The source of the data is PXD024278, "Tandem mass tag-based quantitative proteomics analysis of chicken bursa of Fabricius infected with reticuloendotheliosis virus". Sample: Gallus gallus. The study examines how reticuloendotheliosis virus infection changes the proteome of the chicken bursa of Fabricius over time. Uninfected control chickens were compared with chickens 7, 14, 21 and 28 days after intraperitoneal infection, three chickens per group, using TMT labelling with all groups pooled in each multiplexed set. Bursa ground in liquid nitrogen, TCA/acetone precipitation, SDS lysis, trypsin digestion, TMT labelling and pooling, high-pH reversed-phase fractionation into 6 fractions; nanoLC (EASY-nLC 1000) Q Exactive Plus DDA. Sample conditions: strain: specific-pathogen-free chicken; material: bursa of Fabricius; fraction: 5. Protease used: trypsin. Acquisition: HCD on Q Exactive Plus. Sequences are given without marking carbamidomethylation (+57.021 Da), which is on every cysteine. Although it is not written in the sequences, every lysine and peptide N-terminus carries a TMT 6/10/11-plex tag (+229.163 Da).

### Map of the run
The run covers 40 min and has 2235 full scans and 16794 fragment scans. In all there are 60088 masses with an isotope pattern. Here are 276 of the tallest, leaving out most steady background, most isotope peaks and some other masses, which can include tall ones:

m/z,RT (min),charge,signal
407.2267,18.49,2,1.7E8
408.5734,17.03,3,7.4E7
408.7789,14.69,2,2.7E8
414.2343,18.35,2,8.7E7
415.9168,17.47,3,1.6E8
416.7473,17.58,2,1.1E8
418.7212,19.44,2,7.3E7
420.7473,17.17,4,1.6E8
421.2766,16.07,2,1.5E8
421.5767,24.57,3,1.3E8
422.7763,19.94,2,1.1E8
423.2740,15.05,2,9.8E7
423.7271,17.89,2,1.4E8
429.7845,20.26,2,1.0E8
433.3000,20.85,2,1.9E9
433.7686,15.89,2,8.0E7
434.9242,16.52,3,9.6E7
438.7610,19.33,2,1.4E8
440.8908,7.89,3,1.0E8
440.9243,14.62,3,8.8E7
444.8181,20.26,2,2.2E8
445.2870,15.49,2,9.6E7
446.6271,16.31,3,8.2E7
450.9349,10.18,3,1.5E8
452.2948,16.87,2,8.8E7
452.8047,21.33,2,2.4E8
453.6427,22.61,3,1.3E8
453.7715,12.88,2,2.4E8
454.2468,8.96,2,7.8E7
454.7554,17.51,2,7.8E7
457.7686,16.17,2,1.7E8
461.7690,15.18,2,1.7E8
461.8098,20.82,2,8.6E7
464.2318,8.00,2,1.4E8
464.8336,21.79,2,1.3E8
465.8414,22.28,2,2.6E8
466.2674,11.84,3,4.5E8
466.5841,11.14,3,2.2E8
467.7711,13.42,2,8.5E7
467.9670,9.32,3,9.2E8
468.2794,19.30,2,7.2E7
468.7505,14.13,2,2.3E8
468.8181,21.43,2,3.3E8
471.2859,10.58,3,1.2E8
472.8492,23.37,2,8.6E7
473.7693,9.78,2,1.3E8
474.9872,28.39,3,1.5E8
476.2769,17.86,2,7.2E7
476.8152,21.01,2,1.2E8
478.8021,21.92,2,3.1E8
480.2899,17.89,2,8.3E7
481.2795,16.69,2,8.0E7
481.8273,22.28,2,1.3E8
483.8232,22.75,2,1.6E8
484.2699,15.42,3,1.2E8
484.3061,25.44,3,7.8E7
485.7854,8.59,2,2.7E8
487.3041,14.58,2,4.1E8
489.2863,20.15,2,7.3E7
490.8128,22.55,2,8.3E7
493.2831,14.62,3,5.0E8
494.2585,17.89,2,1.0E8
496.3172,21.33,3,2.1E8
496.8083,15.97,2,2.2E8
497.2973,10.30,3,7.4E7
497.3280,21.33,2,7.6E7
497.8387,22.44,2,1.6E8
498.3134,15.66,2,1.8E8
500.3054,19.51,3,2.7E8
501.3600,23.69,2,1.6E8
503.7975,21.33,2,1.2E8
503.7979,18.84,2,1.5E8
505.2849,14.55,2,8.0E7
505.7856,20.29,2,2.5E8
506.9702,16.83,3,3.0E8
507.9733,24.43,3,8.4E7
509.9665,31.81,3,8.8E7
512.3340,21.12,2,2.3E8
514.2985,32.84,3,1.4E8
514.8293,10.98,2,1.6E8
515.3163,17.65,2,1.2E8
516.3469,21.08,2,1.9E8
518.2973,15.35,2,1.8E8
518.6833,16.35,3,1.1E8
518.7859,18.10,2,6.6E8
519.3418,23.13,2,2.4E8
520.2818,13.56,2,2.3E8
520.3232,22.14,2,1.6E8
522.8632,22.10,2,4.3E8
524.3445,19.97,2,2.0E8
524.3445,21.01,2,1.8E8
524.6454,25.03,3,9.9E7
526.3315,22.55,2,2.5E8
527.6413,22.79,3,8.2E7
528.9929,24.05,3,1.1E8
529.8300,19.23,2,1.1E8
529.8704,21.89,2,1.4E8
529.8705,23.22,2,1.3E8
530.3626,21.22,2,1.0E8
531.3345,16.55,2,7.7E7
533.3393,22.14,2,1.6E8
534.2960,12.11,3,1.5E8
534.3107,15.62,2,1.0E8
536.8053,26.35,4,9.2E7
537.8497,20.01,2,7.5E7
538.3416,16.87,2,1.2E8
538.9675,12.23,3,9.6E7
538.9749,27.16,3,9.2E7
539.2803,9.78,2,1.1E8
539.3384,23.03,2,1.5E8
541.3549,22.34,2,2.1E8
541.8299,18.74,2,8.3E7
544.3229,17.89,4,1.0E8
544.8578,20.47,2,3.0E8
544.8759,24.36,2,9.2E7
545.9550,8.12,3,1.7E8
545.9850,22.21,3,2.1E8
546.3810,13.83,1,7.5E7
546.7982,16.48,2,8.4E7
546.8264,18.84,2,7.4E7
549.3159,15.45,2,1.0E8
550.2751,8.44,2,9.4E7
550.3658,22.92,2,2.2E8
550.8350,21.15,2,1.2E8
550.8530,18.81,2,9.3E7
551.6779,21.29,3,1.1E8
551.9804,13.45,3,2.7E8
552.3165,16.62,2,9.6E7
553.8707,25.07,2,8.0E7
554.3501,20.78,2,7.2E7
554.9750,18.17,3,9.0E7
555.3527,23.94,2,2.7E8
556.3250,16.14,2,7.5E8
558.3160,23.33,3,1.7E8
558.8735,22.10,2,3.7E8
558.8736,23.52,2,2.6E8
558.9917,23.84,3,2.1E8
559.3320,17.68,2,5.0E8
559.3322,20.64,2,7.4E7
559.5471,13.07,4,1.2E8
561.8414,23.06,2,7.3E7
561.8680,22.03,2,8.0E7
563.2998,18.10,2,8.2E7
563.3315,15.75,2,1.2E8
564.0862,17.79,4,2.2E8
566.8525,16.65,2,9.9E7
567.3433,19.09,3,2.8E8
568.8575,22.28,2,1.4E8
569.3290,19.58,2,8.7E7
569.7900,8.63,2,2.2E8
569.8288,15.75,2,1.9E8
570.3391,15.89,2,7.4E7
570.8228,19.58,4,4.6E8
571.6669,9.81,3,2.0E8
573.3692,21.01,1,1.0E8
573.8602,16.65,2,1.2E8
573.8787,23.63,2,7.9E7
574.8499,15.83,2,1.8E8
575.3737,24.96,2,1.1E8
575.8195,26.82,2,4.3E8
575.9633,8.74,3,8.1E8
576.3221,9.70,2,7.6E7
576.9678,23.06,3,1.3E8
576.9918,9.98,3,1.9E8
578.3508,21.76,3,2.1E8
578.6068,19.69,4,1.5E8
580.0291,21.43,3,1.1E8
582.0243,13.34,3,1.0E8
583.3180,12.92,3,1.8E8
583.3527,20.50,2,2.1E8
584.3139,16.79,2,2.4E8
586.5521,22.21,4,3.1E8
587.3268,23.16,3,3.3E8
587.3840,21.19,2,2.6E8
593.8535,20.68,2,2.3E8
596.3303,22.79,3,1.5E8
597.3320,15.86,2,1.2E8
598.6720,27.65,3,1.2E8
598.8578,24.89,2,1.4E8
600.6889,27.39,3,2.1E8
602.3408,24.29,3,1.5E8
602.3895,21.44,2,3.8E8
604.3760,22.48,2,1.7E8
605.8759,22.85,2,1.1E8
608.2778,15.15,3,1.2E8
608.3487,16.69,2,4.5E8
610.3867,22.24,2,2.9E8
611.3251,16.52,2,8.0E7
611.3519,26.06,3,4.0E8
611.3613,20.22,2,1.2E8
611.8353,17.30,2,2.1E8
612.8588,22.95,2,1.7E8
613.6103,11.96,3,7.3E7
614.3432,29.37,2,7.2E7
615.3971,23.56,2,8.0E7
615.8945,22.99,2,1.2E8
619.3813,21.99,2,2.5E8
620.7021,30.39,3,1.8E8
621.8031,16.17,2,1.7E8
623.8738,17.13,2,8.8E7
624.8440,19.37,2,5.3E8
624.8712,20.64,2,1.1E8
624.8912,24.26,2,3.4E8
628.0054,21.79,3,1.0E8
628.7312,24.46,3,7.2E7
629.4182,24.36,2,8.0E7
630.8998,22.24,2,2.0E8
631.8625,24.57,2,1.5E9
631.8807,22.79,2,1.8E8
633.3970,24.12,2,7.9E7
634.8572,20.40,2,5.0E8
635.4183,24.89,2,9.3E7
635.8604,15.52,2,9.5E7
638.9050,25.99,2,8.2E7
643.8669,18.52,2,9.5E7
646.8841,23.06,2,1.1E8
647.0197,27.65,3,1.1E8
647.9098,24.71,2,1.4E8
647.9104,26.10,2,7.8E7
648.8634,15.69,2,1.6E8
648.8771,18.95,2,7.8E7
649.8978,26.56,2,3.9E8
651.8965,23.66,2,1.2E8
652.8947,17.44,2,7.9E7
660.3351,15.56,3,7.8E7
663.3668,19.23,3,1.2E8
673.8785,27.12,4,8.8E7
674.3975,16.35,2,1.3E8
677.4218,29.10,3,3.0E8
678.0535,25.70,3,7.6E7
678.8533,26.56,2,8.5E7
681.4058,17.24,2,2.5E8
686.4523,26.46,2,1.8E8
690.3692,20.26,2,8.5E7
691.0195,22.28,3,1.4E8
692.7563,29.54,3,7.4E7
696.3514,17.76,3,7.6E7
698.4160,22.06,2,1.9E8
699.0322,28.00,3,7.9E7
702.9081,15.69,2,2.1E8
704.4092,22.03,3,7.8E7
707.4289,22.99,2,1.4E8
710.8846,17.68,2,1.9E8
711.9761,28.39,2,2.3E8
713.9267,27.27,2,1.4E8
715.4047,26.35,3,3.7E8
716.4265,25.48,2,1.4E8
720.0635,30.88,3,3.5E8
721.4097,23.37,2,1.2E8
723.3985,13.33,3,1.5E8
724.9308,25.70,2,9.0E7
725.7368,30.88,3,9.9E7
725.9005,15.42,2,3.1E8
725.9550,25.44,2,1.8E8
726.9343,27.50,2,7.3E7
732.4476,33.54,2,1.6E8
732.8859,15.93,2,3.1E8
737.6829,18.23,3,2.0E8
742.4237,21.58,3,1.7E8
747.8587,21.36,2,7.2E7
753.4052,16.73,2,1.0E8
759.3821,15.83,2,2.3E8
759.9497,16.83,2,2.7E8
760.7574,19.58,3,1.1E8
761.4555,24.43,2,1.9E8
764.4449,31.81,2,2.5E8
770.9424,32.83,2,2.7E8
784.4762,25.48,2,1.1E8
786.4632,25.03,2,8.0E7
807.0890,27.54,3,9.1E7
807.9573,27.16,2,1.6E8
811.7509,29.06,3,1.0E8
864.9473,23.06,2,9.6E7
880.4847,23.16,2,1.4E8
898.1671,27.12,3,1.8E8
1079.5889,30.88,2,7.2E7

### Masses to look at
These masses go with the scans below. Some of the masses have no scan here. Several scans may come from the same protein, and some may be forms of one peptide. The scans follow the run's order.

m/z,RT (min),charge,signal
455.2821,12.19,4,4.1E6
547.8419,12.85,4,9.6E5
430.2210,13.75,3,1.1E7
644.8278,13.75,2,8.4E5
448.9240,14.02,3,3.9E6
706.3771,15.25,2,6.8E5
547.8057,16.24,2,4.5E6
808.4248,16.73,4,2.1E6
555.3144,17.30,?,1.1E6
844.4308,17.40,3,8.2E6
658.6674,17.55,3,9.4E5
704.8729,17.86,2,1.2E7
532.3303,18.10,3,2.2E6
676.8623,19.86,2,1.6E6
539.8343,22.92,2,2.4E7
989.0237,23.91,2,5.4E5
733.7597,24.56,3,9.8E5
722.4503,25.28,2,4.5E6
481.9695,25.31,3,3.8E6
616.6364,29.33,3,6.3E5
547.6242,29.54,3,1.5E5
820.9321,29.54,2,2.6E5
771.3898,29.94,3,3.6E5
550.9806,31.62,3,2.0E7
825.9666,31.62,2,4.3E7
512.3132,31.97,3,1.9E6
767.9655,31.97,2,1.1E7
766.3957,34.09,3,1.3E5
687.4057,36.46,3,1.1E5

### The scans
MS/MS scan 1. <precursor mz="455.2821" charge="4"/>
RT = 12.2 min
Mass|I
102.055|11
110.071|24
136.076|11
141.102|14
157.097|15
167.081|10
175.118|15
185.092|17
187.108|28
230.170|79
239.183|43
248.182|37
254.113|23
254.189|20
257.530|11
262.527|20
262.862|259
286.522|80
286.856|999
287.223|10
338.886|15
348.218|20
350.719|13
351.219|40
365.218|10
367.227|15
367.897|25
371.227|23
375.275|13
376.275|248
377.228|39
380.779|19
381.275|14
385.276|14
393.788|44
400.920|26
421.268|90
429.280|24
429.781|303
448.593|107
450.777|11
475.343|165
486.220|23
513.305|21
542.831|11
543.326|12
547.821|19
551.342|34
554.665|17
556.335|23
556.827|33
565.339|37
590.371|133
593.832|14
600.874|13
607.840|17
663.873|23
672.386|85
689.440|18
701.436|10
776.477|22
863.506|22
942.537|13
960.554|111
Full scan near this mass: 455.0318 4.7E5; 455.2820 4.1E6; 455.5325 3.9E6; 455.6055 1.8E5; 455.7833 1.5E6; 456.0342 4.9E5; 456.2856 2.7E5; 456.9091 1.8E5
Marked peaks:
y1 376.275
y2 475.343
y3 590.371
y4 689.440
y5 776.477
y6 863.506
y7 960.554
b3 2+ 429.781
b3 3+ 286.856
b5 3+ 348.218
b6 2+ 565.339
b6 3+ 377.228
b8 2+ 672.386
b8 3+ 448.593
y7-H2O 942.537
b3-NH3 2+ 421.268
b5-NH3 2+ 513.305
b6-H2O 2+ 556.335
b6-NH3 2+ 556.827
b8-NH3 2+ 663.873
precursor-H2O 4+ 450.777
int(PS-CO) 157.097
int(PS-H2O) 167.081
int(PS) 185.092
int(SV) 187.108
int(PSSVD) 486.220
intact tag 230.170
Possible peptides:
1) RKDPSSVDVK 99%
From: Tyrosine-protein phosphatase non-receptor type 1 (PTPN1, O13016)

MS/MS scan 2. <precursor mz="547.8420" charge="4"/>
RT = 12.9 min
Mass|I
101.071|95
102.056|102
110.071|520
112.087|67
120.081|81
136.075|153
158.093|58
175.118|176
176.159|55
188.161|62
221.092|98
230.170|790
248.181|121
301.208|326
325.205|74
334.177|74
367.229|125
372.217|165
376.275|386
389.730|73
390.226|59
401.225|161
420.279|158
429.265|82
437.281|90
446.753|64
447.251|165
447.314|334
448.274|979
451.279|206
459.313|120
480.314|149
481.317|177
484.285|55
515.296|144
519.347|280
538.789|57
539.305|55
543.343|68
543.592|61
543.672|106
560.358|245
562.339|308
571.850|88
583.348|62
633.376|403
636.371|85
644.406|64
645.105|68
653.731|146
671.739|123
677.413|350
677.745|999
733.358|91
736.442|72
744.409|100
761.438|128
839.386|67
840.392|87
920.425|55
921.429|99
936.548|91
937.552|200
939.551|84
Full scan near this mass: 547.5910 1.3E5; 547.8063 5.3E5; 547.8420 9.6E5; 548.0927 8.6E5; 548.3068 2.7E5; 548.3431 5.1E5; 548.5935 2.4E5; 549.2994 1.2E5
Marked peaks:
y1 376.275
y3 560.358
y4 2+ 459.313
y7 2+ 644.406
b4 2+ 451.279
b6 2+ 571.850
b7 2+ 636.371
b8 3+ 543.672
precursor-H2O 4+ 543.343
imm Q 101.071
imm E 102.056
intact tag 230.170
precursor-H2O 4+ M+1 543.592
Possible peptides:
1) GKQEIQEKPSK 90%
From: Intersectin-1 (ITSN1, A0A8V0YF29)

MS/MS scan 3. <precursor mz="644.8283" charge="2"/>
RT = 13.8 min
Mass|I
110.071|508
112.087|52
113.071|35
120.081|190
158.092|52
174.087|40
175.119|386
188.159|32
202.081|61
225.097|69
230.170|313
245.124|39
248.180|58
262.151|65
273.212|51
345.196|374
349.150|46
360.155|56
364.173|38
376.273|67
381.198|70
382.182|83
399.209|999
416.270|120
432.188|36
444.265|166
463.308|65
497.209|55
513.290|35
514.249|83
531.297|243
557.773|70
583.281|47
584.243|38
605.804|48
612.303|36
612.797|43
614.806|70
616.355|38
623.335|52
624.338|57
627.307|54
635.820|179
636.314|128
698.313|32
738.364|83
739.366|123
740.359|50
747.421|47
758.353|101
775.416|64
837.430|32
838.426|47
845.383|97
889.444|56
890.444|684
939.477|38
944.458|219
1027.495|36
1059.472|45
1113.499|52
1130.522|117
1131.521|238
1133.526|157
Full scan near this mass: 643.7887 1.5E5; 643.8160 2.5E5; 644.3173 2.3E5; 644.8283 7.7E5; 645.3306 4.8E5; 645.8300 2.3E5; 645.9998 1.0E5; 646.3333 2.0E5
Marked peaks:
y1 175.119
y2 262.151
y3 399.209
y6 758.353
y7 845.383
y8 944.458
b1 345.196
b2 444.265
b3 531.297
b5 775.416
b6 890.444
b7 1027.495
b7 2+ 514.249
b8 2+ 557.773
y1-NH3 158.092
y2-NH3 245.124
y3-H2O 381.198
y3-NH3 382.182
y4-NH3 497.209
b3-H2O 513.290
a2 416.270
a5 747.421
precursor-H2O 2+ 635.820
precursor-NH3 2+ 636.314
int(HS) 225.097
int(PFD) 360.155
int(PFDHS) 584.243
imm H 110.071
imm R-NH3 112.087
imm F 120.081
intact tag 230.170
Possible peptides:
1) DVSPFDHSR 99%
From: Tyrosine-protein phosphatase non-receptor type 1 (PTPN1, O13016)

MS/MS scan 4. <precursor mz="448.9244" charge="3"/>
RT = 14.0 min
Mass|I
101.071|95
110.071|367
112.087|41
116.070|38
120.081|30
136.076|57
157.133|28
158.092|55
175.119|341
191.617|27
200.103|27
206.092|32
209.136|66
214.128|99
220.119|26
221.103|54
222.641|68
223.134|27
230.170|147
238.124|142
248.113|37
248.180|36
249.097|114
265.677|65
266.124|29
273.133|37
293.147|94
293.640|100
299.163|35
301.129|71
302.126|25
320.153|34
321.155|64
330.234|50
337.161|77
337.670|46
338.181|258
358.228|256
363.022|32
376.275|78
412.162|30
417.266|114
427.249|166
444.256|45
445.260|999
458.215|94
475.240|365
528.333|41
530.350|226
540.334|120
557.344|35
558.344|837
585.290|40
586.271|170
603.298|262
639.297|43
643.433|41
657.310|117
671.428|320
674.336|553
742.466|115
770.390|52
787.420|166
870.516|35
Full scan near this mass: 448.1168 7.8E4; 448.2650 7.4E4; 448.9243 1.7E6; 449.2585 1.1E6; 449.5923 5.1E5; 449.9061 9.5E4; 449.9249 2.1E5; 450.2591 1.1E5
Marked peaks:
y1 175.119
y2 338.181
y3 475.240
y3 2+ 238.124
y4 603.298
y5 674.336
y5 2+ 337.670
y6 787.420
b1 358.228
b2 445.260
b3 558.344
b4 671.428
b5 742.466
b6 870.516
y1-NH3 158.092
y2-NH3 321.155
y3-NH3 458.215
y4-H2O 585.290
y4-NH3 586.271
y4-NH3 2+ 293.640
y5-NH3 657.310
y6-NH3 770.390
b2-H2O 427.249
b3-H2O 540.334
a1 330.234
a2 417.266
a3 530.350
a4 643.433
int(AQ) 200.103
int(QH) 266.124
int(HY-CO) 273.133
int(HY) 301.129
int(AQH) 337.161
imm Q 101.071
imm H 110.071
imm R-NH3 112.087
imm Y 136.076
intact tag 230.170
Possible peptides:
1) QSLLAQHYR 99%
From: UDP-N-acetylglucosamine pyrophosphorylase 1 like 1 (UAP1L1, A0A8V1AFW1)

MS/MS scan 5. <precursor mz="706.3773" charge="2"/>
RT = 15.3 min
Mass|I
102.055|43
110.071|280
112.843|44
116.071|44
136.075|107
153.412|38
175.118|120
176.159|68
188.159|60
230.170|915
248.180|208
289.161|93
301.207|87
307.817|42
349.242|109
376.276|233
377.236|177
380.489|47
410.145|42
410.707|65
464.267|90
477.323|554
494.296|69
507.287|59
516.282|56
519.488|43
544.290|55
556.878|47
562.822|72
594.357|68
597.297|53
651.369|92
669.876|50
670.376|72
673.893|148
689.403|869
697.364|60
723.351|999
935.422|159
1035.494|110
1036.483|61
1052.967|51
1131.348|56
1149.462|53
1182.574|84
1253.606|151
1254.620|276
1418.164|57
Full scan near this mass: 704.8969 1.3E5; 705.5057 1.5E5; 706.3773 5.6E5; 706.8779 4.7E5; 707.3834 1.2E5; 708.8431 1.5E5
Marked peaks:
y1 376.276
y2 477.323
y4 689.403
b1 377.236
b2 464.267
b5 723.351
b7 935.422
b8 1036.483
a1 349.242
precursor-H2O 2+ 697.364
intact tag 230.170
Possible peptides:
1) FSSGDPDTK 98%
From: DNA-dependent protein kinase catalytic subunit (PRKDC, Q8QGX4)

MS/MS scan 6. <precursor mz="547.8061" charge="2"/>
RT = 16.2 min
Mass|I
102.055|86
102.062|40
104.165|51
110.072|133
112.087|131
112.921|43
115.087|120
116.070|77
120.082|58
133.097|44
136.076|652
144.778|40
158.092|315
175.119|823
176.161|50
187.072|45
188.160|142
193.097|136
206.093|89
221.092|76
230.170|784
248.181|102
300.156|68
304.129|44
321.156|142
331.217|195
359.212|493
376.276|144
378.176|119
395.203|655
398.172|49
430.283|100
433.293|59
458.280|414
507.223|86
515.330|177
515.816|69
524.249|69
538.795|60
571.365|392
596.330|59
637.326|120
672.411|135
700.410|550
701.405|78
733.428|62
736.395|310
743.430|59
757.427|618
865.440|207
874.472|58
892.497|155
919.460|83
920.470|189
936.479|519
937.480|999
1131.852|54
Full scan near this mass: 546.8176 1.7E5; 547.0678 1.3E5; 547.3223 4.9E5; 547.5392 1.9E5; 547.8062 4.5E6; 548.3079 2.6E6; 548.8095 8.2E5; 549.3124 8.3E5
Marked peaks:
y1 175.119
y3 395.203
y4 524.249
y5 637.326
y6 736.395
b1 359.212
b2 458.280
b3 571.365
b4 700.410
b5 757.427
y1-NH3 158.092
y2-NH3 321.156
y3-NH3 378.176
y4-NH3 507.223
a1 331.217
a2 430.283
a4 672.411
precursor-H2O 2+ 538.795
int(EG) 187.072
int(GY-CO) 193.097
int(GY) 221.092
int(LEG) 300.156
imm E 102.055
imm R-NH3 112.087
imm Y 136.076
intact tag 230.170
Possible peptides:
1) EVLEGYR 70%
2) EVIEGYR 30%
These differ only by I and L, which have the same mass.
From: Transforming acidic coiled-coil-containing protein C-terminal domain-containing protein (RCJMB04_5e11, Q5ZLP9)

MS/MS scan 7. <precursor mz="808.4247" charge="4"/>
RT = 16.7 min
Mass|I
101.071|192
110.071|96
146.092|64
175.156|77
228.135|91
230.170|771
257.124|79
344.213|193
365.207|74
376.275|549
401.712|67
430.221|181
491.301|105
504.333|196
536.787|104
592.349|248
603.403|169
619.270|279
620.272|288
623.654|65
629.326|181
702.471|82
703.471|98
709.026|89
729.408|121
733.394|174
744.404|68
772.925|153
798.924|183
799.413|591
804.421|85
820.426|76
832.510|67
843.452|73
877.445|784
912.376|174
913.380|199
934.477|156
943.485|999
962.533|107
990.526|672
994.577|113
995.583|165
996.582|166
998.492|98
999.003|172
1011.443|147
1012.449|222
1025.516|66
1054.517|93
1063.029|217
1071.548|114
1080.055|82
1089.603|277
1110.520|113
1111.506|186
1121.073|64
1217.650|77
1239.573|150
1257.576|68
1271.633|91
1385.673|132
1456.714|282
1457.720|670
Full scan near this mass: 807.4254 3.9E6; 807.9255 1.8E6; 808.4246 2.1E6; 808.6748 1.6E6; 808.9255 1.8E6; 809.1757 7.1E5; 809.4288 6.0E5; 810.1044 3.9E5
Marked peaks:
y1 376.275
y2 491.301
y3 592.349
y4 729.408
y4 2+ 365.207
y5 843.452
y7 2+ 536.787
y9 2+ 772.925
y12 2+ 943.485
y12 3+ 629.326
y14 2+ 1071.548
y15 2+ 1121.073
y17 3+ 804.421
y21 3+ 934.477
y22 2+ 1457.720
b5 733.394
b6 820.426
b7 877.445
b8 990.526
b9 1089.603
b10 1217.650
b16 2+ 1080.055
y13-NH3 2+ 999.003
y14-NH3 2+ 1063.029
a8 962.533
int(VQ) 228.135
int(QQ) 257.124
imm Q 101.071
imm H 110.071
intact tag 230.170
Possible peptides:
1) SLTSDSGLVQQPEDKDTQNHTDK 99%
From: Ectodysplasin-A receptor-associated adapter protein (RCJMB04_16m12, Q5ZJP1)

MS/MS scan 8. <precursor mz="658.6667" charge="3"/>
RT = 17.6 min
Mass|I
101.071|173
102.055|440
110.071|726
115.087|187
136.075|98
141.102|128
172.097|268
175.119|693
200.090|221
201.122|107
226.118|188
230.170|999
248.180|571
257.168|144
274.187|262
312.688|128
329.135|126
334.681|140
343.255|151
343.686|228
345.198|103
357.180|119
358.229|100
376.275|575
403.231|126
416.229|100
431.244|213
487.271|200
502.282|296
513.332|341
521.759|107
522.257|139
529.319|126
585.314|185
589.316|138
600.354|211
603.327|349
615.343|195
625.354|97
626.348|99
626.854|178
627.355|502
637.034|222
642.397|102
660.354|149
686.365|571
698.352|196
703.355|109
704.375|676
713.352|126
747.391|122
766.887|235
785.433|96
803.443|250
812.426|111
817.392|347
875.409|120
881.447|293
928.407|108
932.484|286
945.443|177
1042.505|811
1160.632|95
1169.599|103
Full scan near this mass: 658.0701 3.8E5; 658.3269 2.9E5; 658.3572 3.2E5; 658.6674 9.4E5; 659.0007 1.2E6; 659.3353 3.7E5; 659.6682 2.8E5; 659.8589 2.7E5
Marked peaks:
y1 175.119
y2 274.187
y3 403.231
y4 589.316
y5 703.355
y6 817.392
y7 945.443
y8 1042.505
y8 2+ 521.759
b2 431.244
b3 502.282
b4 603.327
b5 704.375
b6 803.443
b7 932.484
b4-H2O 585.314
b5-H2O 686.365
b6-H2O 785.433
imm Q 101.071
imm E 102.055
intact tag 230.170
y8 2+ M+1 522.257
Possible peptides:
1) NSATTVEPQNNWEVR 99%
From: DNA-dependent protein kinase catalytic subunit (PRKDC, Q8QGX4)

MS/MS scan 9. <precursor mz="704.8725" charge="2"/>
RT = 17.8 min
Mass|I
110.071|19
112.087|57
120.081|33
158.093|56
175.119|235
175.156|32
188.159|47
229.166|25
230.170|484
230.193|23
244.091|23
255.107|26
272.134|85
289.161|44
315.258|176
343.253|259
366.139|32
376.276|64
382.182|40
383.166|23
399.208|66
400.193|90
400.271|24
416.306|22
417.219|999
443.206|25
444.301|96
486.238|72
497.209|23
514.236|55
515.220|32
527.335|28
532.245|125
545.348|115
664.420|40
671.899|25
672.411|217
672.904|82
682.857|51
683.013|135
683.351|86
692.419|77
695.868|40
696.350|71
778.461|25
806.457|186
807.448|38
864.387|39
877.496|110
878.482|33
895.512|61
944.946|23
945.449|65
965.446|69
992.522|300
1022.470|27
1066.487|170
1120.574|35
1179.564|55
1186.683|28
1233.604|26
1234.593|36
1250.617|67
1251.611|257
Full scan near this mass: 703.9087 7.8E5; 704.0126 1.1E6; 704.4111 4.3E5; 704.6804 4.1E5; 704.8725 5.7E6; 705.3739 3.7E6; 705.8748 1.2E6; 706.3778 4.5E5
Marked peaks:
y1 175.119
y2 289.161
y3 417.219
y4 532.245
y7 864.387
y8 965.446
y9 1066.487
b1 343.253
b2 444.301
b3 545.348
b4 692.419
b5 806.457
b6 877.496
b7 992.522
b8 1120.574
y1-NH3 158.093
y2-NH3 272.134
y3-H2O 399.208
y3-NH3 400.193
y4-H2O 514.236
y4-NH3 515.220
b3-H2O 527.335
a1 315.258
a2 416.306
a4 664.420
a5 778.461
precursor-H2O 2+ 695.868
int(N[+0.9840]Q) 244.091
imm R-NH3 112.087
imm F 120.081
intact tag 230.170
Possible peptides:
1) LTTFNAN[+0.9840]QNR 99%
From: Mimecan (OGN, Q9W6H0)

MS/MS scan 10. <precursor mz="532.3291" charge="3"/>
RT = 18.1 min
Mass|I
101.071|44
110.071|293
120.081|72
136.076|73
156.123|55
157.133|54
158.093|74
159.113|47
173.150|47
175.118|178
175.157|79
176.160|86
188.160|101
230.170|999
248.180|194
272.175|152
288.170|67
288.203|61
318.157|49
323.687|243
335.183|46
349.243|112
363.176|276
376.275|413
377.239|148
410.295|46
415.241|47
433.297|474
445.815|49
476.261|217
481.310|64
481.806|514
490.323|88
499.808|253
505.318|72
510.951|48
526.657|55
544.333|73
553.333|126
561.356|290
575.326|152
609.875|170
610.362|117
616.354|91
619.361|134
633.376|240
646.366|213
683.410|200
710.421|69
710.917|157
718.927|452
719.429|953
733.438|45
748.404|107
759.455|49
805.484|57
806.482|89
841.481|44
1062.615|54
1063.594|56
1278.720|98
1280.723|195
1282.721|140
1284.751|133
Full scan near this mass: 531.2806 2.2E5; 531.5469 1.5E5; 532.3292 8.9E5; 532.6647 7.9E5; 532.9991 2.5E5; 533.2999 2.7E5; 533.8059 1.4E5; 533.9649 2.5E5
Marked peaks:
y1 376.275
y2 505.318
y3 633.376
y4 748.404
y5 2+ 553.333
y6 2+ 609.875
b1 377.239
b2 490.323
b4 2+ 481.806
b6 2+ 610.362
y3-NH3 616.354
y5-H2O 2+ 544.333
a1 349.243
precursor-NH3 3+ 526.657
imm Q 101.071
imm F 120.081
intact tag 230.170
Possible peptides:
1) FLKDQEK 99%
From: DNA-dependent protein kinase catalytic subunit (PRKDC, Q8QGX4)

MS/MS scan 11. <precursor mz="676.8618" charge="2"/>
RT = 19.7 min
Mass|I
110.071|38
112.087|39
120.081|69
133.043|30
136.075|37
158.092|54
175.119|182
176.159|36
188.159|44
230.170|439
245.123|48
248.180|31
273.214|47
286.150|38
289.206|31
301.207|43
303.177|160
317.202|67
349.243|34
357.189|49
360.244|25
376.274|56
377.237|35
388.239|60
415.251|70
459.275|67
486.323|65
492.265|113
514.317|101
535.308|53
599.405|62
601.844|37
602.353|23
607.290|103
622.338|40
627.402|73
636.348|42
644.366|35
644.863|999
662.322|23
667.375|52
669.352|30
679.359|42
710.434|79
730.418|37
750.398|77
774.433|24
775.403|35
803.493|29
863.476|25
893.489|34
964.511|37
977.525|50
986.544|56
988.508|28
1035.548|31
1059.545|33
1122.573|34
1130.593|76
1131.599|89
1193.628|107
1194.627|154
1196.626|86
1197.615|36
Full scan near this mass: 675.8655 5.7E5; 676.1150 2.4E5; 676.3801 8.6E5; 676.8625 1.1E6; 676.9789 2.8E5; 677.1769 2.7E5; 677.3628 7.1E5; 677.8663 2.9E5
Marked peaks:
y1 175.119
y2 303.177
b1 301.207
b2 415.251
b3 514.317
b4 627.402
b5 774.433
y1-NH3 158.092
y2-NH3 286.150
y5-CH4SO 662.322
y6-CH4SO 775.403
b5-CH4SO 710.434
b7-CH4SO 986.544
a1 273.214
a3 486.323
a4 599.405
precursor-CH4SO 2+ 644.863
imm R-NH3 112.087
imm F 120.081
intact tag 230.170
Possible peptides:
1) ANVIM[+15.9949]FEQR 99%
From: UDP-N-acetylglucosamine pyrophosphorylase 1 like 1 (UAP1L1, A0A8V1AFW1)

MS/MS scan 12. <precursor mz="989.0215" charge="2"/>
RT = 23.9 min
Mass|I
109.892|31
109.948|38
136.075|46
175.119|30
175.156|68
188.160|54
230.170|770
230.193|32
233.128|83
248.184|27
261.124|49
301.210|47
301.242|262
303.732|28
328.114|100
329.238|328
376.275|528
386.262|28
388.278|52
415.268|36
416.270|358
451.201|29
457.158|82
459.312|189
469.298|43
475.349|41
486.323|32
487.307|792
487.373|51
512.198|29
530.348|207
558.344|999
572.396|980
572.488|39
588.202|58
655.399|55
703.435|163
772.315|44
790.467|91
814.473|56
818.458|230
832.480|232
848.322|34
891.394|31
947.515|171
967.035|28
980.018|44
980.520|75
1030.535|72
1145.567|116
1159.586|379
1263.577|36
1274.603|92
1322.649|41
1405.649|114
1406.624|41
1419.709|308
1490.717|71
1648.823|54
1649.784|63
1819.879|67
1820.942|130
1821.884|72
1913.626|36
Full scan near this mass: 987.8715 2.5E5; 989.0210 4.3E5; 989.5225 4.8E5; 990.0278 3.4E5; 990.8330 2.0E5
Marked peaks:
y1 376.275
y2 475.349
y3 572.396
y4 703.435
y5 832.480
y6 947.515
y8 1159.586
y9 1322.649
y10 1419.709
y13 1648.823
b1 329.238
b2 416.270
b3 487.307
b4 558.344
b5 655.399
b6 818.458
b8 1030.535
b9 1145.567
b10 1274.603
b11 1405.649
y5-H2O 814.473
b3-H2O 469.298
a1 301.242
a2 388.278
a3 459.312
a4 530.348
a6 790.467
precursor-H2O 2+ 980.018
precursor-NH3 2+ 980.520
int(PY-CO) 233.128
int(PY) 261.124
int(PDD) 328.114
int(PDDE) 457.158
imm Y 136.075
intact tag 230.170
Possible peptides:
1) VSAAPYPDDEMPVK 99%
From: Transforming acidic coiled-coil-containing protein C-terminal domain-containing protein (RCJMB04_5e11, Q5ZLP9)

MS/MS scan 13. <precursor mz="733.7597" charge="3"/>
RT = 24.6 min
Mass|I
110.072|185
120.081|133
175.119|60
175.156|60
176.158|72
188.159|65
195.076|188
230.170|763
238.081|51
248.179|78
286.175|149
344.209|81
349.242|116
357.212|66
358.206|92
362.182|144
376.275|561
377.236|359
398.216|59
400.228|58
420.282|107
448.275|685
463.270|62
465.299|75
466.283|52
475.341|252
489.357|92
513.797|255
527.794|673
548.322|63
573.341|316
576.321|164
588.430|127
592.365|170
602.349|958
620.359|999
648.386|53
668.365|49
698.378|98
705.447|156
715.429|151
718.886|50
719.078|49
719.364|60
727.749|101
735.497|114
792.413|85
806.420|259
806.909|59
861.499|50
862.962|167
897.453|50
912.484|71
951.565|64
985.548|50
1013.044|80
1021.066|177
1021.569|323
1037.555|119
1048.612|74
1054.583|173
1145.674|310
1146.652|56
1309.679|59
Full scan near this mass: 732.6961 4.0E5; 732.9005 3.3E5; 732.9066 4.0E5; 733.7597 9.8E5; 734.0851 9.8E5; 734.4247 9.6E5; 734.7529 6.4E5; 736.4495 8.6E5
Marked peaks:
y1 376.275
y2 475.341
y3 588.430
y4 735.497
y6 951.565
y7 1048.612
y8 1145.674
y8 2+ 573.341
b1 344.209
b4 2+ 358.206
b6 2+ 463.270
b7 1054.583
b7 2+ 527.794
b8 2+ 576.321
b10 2+ 668.365
b12 2+ 806.420
b13 2+ 862.962
b4-NH3 698.378
b5-NH3 2+ 398.216
b7-NH3 1037.555
precursor-H2O 3+ 727.749
imm F 120.081
intact tag 230.170
Possible peptides:
1) NTNRPLEPPSEFIVK 99%
From: Cadherin-11 (CDH11, O93319)

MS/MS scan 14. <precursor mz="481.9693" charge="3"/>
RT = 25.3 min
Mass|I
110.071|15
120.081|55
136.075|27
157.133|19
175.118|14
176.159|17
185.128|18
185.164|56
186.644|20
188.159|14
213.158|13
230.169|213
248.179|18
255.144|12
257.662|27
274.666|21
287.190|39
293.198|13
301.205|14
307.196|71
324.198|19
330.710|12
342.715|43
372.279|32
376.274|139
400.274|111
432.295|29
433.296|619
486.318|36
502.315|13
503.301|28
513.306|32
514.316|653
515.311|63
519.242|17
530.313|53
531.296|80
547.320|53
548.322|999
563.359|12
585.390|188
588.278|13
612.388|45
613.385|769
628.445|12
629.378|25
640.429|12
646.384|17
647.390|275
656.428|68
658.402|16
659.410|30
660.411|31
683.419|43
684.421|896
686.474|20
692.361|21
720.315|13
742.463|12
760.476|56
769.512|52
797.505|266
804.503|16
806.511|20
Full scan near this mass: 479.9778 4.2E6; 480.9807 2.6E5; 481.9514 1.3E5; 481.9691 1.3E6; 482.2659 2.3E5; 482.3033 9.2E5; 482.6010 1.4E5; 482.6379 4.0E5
Marked peaks:
y1 376.274
b1 287.190
b2 400.274
b3 514.316
b4 613.385
a2 372.279
a3 486.318
a4 585.390
intact tag 230.169
Possible peptides:
1) GINVGIGEVK 45%
2) something else 55%
From: Protein wntless homolog (WLS, Q5ZLR1), if the peptide is right

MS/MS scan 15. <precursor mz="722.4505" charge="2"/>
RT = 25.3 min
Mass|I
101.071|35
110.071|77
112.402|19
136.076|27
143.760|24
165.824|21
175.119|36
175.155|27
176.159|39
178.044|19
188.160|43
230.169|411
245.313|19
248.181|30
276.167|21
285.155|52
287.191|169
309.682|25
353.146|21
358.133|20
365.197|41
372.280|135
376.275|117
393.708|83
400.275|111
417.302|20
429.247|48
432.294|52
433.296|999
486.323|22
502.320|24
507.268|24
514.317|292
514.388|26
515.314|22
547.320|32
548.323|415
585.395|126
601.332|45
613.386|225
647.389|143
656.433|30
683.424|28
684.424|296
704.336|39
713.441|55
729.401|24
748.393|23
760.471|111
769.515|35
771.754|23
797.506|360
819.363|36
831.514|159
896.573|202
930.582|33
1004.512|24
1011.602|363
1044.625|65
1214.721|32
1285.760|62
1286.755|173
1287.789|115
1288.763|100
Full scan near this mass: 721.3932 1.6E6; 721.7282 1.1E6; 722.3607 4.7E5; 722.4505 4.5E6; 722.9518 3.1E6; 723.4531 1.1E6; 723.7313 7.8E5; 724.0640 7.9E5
Marked peaks:
y1 376.275
y6 831.514
y7 930.582
y8 1044.625
b1 287.191
b2 400.275
b3 514.317
b4 613.386
a2 372.280
a3 486.323
a4 585.395
precursor-H2O 2+ 713.441
intact tag 230.169
Possible peptides:
1) GINVGIGEVK 55%
2) something else 45%
From: Protein wntless homolog (WLS, Q5ZLR1), if the peptide is right

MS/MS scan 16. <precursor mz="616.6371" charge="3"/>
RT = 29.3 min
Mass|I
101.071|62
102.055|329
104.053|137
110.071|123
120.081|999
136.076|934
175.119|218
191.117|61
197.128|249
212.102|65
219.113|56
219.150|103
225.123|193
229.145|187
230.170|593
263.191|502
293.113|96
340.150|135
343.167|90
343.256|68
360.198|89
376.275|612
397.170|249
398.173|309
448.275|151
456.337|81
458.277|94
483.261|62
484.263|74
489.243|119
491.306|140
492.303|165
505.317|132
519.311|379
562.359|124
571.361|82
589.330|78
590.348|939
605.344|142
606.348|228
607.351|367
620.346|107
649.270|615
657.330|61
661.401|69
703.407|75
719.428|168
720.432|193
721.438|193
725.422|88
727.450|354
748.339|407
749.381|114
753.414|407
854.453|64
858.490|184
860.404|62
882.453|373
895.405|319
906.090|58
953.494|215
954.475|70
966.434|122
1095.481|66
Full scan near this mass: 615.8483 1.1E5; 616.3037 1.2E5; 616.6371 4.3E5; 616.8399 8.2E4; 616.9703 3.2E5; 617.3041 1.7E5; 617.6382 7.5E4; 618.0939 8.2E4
Marked peaks:
y1 175.119
y3 360.198
y4 489.243
y5 649.270
y6 748.339
y7 895.405
y8 966.434
y9 1095.481
b2 448.275
b3 519.311
b4 590.348
b5 753.414
b6 882.453
b7 953.494
y3-NH3 343.167
a6 854.453
int(AF-CO) 191.117
int(AF) 219.113
int(YE) 293.113
imm E 102.055
imm F 120.081
imm Y 136.076
intact tag 230.170
Possible peptides:
1) FAAAYEAFVCENAR 99%
From: Cadherin-11 (CDH11, O93319)

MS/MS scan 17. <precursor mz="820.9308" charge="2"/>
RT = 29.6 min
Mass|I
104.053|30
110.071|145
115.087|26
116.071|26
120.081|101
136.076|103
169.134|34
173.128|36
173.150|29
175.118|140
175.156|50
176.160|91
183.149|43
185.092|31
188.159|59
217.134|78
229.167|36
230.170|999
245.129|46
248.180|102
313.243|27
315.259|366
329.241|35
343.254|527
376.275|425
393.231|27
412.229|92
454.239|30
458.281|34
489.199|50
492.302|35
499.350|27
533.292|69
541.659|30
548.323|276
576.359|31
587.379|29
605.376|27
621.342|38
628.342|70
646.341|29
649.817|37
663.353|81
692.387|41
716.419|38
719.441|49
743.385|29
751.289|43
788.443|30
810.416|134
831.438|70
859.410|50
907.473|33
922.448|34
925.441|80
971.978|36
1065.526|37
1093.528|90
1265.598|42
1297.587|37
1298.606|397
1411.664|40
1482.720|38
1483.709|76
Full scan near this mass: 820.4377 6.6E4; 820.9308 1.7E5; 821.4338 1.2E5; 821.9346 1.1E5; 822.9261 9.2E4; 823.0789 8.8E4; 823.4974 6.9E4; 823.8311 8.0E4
Marked peaks:
y1 376.275
y3 548.323
y4 663.353
y5 810.416
y6 925.441
y9 1298.606
y9 2+ 649.817
b1 343.254
b3 587.379
b4 716.419
b5 831.438
b7 1093.528
b9 1265.598
a1 315.259
int(PF-CO) 217.134
int(PF) 245.129
int(PFED) 489.199
int(PFEDFD) 751.289
imm F 120.081
intact tag 230.170
Possible peptides:
1) LPFEDFDGDK 99%
From: Acyloxyacyl hydrolase (AOAH, A0A8V0Z4K6)

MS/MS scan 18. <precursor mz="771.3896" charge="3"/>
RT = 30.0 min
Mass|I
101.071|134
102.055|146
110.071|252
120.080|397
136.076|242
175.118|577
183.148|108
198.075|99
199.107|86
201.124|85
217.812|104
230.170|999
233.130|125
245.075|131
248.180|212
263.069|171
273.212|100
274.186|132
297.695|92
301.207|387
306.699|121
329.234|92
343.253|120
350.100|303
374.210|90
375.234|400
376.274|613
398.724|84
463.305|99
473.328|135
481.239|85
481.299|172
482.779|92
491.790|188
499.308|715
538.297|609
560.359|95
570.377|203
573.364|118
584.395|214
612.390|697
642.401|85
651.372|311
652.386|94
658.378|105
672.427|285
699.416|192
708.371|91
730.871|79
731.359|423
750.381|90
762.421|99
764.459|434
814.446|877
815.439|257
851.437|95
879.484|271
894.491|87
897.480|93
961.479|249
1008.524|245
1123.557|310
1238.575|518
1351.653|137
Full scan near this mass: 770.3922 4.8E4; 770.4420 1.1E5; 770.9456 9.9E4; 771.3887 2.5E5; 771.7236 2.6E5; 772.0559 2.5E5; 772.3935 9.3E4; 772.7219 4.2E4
Marked peaks:
y1 175.118
y2 274.186
y3 375.234
y4 538.297
y5 651.372
y6 764.459
y7 879.484
y8 1008.524
y9 1123.557
y10 1238.575
y11 1351.653
b1 301.207
b3 499.308
b4 612.390
b5 699.416
b6 814.446
b7 961.479
b3-H2O 481.299
b7-CH4SO 897.480
a1 273.212
a4 584.395
int(PT) 199.107
int(IS) 201.124
int(DE) 245.075
int(DM[+15.9949]) 263.069
int(SDM[+15.9949]) 350.100
imm E 102.055
imm Y 136.076
intact tag 230.170
Possible peptides:
1) APTISDM[+15.9949]LDDEDLLYTVR 99%
From: Ectodysplasin-A receptor-associated adapter protein (RCJMB04_16m12, Q5ZJP1)

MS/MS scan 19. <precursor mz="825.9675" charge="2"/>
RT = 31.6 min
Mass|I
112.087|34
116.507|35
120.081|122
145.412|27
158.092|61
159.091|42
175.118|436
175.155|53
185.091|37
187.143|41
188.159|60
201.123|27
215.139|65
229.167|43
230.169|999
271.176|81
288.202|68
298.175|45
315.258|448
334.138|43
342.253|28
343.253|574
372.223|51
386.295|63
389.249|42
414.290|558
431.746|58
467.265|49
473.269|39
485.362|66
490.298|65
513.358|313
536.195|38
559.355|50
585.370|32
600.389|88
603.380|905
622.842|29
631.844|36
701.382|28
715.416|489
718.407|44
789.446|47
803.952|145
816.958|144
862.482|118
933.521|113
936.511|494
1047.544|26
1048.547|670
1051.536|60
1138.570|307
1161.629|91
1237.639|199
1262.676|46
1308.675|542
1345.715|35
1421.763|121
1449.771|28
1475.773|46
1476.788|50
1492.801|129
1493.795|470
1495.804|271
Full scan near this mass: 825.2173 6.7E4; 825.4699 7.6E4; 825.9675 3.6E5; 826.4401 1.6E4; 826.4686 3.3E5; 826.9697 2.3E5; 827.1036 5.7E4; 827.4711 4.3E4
Marked peaks:
y1 175.118
y2 288.202
y3 389.249
y4 490.298
y5 603.380
y6 718.407
y7 789.446
y8 936.511
y9 1051.536
y10 1138.570
y11 1237.639
y12 1308.675
b1 343.253
b2 414.290
b3 513.358
b4 600.389
b5 715.416
b6 862.482
b7 933.521
b8 1048.547
b9 1161.629
b10 1262.676
y1-NH3 158.092
y2-NH3 271.176
y3-NH3 372.223
y4-NH3 473.269
y5-H2O 585.370
y6-NH3 701.382
b11-H2O 1345.715
a1 315.258
a2 386.295
a3 485.362
precursor-H2O 2+ 816.958
int(IT-CO) 187.143
int(IT) 215.139
int(DFA) 334.138
imm R-NH3 112.087
imm F 120.081
intact tag 230.169
Possible peptides:
1) IAVSDFADITTLR 99%
From: Mimecan (OGN, Q9W6H0)

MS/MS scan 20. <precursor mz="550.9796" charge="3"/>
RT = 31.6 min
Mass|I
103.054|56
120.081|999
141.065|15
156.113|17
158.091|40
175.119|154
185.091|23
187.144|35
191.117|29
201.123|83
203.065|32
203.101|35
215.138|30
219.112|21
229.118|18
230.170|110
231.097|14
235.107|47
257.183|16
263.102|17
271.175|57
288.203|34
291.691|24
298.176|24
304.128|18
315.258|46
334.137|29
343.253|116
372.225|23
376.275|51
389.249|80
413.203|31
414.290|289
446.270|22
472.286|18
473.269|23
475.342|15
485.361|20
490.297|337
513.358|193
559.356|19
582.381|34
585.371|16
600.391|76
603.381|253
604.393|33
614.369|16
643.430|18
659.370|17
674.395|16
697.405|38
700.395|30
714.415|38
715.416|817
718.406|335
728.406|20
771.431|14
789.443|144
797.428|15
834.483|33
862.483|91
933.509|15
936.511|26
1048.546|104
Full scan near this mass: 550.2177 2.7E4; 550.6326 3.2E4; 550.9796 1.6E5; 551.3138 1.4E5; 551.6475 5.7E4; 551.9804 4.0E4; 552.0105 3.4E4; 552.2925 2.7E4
Same neutral mass as scan 19, at another charge and at about the same time. Recurring here: that scan's y1, y2, y3, y4, y5, y6, y7 and y8.
Marked peaks:
y1 175.119
y2 288.203
y3 389.249
y4 490.297
y5 603.381
y6 718.406
y7 789.443
y8 936.511
b1 343.253
b2 414.290
b3 513.358
b4 600.391
b5 715.416
b6 862.483
b8 1048.546
y1-NH3 158.091
y2-NH3 271.175
y3-NH3 372.225
y4-H2O 472.286
y4-NH3 473.269
y5-H2O 585.371
y6-H2O 700.395
y7-H2O 771.431
b4-H2O 582.381
b5-H2O 697.405
a1 315.258
a3 485.361
int(TT-H2O) 185.091
int(IT-CO) 187.144
int(FA-CO) 191.117
int(DI-CO) 201.123
int(SD) 203.065
int(TT) 203.101
int(IT) 215.138
int(FA) 219.112
int(DI) 229.118
int(DF-CO) 235.107
int(DF) 263.102
int(DFA) 334.137
imm F 120.081
intact tag 230.170
Possible peptides:
1) IAVSDFADITTLR 99%
From: Mimecan (OGN, Q9W6H0)

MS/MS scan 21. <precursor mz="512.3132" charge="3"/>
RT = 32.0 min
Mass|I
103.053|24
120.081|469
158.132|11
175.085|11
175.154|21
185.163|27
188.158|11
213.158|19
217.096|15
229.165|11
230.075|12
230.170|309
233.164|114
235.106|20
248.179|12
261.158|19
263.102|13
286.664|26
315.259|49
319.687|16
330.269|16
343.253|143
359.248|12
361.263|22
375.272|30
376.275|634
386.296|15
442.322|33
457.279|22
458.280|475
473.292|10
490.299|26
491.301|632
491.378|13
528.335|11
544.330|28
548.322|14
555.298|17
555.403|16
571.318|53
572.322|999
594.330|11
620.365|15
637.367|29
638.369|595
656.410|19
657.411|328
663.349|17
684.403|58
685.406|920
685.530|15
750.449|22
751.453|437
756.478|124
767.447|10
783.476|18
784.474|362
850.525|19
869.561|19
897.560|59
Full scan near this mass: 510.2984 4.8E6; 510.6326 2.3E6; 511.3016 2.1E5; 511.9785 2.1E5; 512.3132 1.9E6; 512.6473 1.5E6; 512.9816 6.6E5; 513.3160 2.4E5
Marked peaks:
y1 376.275
y2 491.301
y3 638.369
y3 2+ 319.687
y4 751.453
y5 850.525
b1 343.253
b2 458.280
b3 572.322
b4 685.406
b5 784.474
b6 897.560
y1-NH3 359.248
y2-H2O 473.292
y3-H2O 620.365
b3-NH3 555.298
b5-NH3 767.447
a1 315.259
a3 544.330
a4 657.411
a5 756.478
a6 869.561
int(LV-CO) 185.163
int(LV) 213.158
int(N[+0.9840]N) 230.075
int(LF-CO) 233.164
int(FD-CO) 235.106
int(LF) 261.158
int(FD) 263.102
imm F 120.081
intact tag 230.170
Possible peptides:
1) LN[+0.9840]NLVLFDK 98%
From: Small ribosomal subunit protein eS25 (SLC37A4, A0A8V1A7V4)

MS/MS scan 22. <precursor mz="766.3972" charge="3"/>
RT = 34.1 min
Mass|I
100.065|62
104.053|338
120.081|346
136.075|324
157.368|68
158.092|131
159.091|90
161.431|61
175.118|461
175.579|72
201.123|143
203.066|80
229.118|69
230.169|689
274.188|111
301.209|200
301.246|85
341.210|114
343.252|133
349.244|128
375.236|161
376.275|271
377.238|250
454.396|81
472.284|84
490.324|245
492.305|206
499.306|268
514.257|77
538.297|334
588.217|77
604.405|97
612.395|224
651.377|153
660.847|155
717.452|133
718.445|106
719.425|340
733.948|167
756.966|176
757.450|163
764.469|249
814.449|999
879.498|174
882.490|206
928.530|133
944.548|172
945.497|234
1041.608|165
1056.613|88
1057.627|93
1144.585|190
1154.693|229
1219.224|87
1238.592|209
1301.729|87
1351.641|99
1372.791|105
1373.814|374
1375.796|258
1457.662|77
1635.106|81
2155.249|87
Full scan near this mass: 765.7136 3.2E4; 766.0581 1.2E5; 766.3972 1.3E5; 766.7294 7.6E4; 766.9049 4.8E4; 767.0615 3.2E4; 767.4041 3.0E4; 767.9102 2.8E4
Marked peaks:
y1 175.118
y2 274.188
y3 375.236
y4 538.297
y5 651.377
y6 764.469
y7 879.498
y10 1238.592
b1 301.209
b3 499.306
b4 612.395
b6 814.449
b7 945.497
y1-NH3 158.092
imm M 104.053
imm Y 136.075
intact tag 230.169
Possible peptides:
1) APTISDMLDDEDLLYTVR selected as M+1 90%
From: Ectodysplasin-A receptor-associated adapter protein (RCJMB04_16m12, Q5ZJP1)

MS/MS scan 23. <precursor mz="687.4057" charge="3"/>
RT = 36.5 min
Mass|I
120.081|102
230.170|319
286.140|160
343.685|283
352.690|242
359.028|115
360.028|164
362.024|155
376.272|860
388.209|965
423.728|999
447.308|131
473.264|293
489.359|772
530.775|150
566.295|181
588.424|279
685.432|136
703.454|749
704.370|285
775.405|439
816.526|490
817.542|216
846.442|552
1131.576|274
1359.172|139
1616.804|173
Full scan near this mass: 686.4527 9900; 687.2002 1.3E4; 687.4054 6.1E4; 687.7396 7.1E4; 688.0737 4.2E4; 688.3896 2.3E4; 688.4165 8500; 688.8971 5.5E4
Marked peaks:
y1 376.272
y2 489.359
y3 588.424
y4 703.454
y5 816.526
b5 704.370
b6 775.405
b7 846.442
b10 1131.576
y4-H2O 685.432
int(AVD) 286.140
intact tag 230.170
Possible peptides:
1) TASTNAAVDAIIDVLK 99%
From: Transforming acidic coiled-coil-containing protein C-terminal domain-containing protein (RCJMB04_5e11, Q5ZLP9)

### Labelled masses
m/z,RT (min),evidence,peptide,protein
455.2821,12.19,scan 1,RKDPSSVDVK,PTPN1
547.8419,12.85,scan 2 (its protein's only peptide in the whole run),GKQEIQEKPSK,ITSN1 (rests on one peptide)
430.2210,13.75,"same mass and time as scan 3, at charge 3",DVSPFDHSR,PTPN1
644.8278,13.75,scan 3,DVSPFDHSR,PTPN1
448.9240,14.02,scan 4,QSLLAQHYR,UAP1L1
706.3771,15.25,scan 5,FSSGDPDTK,PRKDC
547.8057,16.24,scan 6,EVLEGYR (I or L uncertain),Transforming acidic coiled-coil-containing protein C-terminal domain-containing protein (Q5ZLP9)
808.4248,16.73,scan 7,SLTSDSGLVQQPEDKDTQNHTDK,Ectodysplasin-A receptor-associated adapter protein (Q5ZJP1)
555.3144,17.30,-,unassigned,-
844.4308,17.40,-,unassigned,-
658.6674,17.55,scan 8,NSATTVEPQNNWEVR,PRKDC
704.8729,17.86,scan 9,LTTFNAN[+0.9840]QNR,OGN
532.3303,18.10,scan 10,FLKDQEK,PRKDC
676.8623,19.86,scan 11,ANVIM[+15.9949]FEQR,UAP1L1
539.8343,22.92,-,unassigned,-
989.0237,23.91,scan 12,VSAAPYPDDEMPVK,Transforming acidic coiled-coil-containing protein C-terminal domain-containing protein (Q5ZLP9)
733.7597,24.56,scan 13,NTNRPLEPPSEFIVK,CDH11
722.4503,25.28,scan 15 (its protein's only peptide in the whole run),GINVGIGEVK (uncertain),"WLS, if the peptide is right (rests on one peptide)"
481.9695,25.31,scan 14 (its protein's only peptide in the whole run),GINVGIGEVK (only a guess),"WLS, if the peptide is right (rests on one peptide)"
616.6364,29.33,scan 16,FAAAYEAFVCENAR,CDH11
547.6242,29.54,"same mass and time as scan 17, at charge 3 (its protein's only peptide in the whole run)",LPFEDFDGDK,AOAH (rests on one peptide)
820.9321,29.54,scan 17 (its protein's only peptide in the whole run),LPFEDFDGDK,AOAH (rests on one peptide)
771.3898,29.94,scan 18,APTISDM[+15.9949]LDDEDLLYTVR,Ectodysplasin-A receptor-associated adapter protein (Q5ZJP1)
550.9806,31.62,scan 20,IAVSDFADITTLR,OGN
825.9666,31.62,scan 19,IAVSDFADITTLR,OGN
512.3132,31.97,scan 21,LN[+0.9840]NLVLFDK,SLC37A4
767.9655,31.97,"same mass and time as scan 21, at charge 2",LN[+0.9840]NLVLFDK,SLC37A4
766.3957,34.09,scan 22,APTISDMLDDEDLLYTVR selected as M+1,Ectodysplasin-A receptor-associated adapter protein (Q5ZJP1)
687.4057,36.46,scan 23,TASTNAAVDAIIDVLK,Transforming acidic coiled-coil-containing protein C-terminal domain-containing protein (Q5ZLP9)

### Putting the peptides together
- Scans 1 and 3: 2 peptides of Tyrosine-protein phosphatase non-receptor type 1 (PTPN1, O13016). These scans cover residues 48-56 and 238-247 of its 434 residues.
- Scans 4 and 11: 2 peptides of UDP-N-acetylglucosamine pyrophosphorylase 1 like 1 (UAP1L1, A0A8V1AFW1). These scans cover residues 187-195 and 421-429 of its 501 residues.
- Scans 5, 8 and 10: 3 peptides of DNA-dependent protein kinase catalytic subunit (PRKDC, Q8QGX4). These scans cover residues 798-812, 2259-2267 and 2737-2743 of its 4134 residues.
- Scans 6, 12 and 23: 3 peptides of Transforming acidic coiled-coil-containing protein C-terminal domain-containing protein (RCJMB04_5e11, Q5ZLP9). These scans cover residues 126-139, 667-682 and 785-791 of its 890 residues.
- Scans 7, 18 and 22: 2 peptides of Ectodysplasin-A receptor-associated adapter protein (RCJMB04_16m12, Q5ZJP1). These scans cover residues 63-85 and 107-124 of its 213 residues.
- Scans 9, 19 and 20: 2 peptides of Mimecan (OGN, Q9W6H0). These scans cover residues 130-142 and 185-194 of its 294 residues.
- Scans 13 and 16: 2 peptides of Cadherin-11 (CDH11, O93319). These scans cover residues 134-148 and 488-501 of its 792 residues.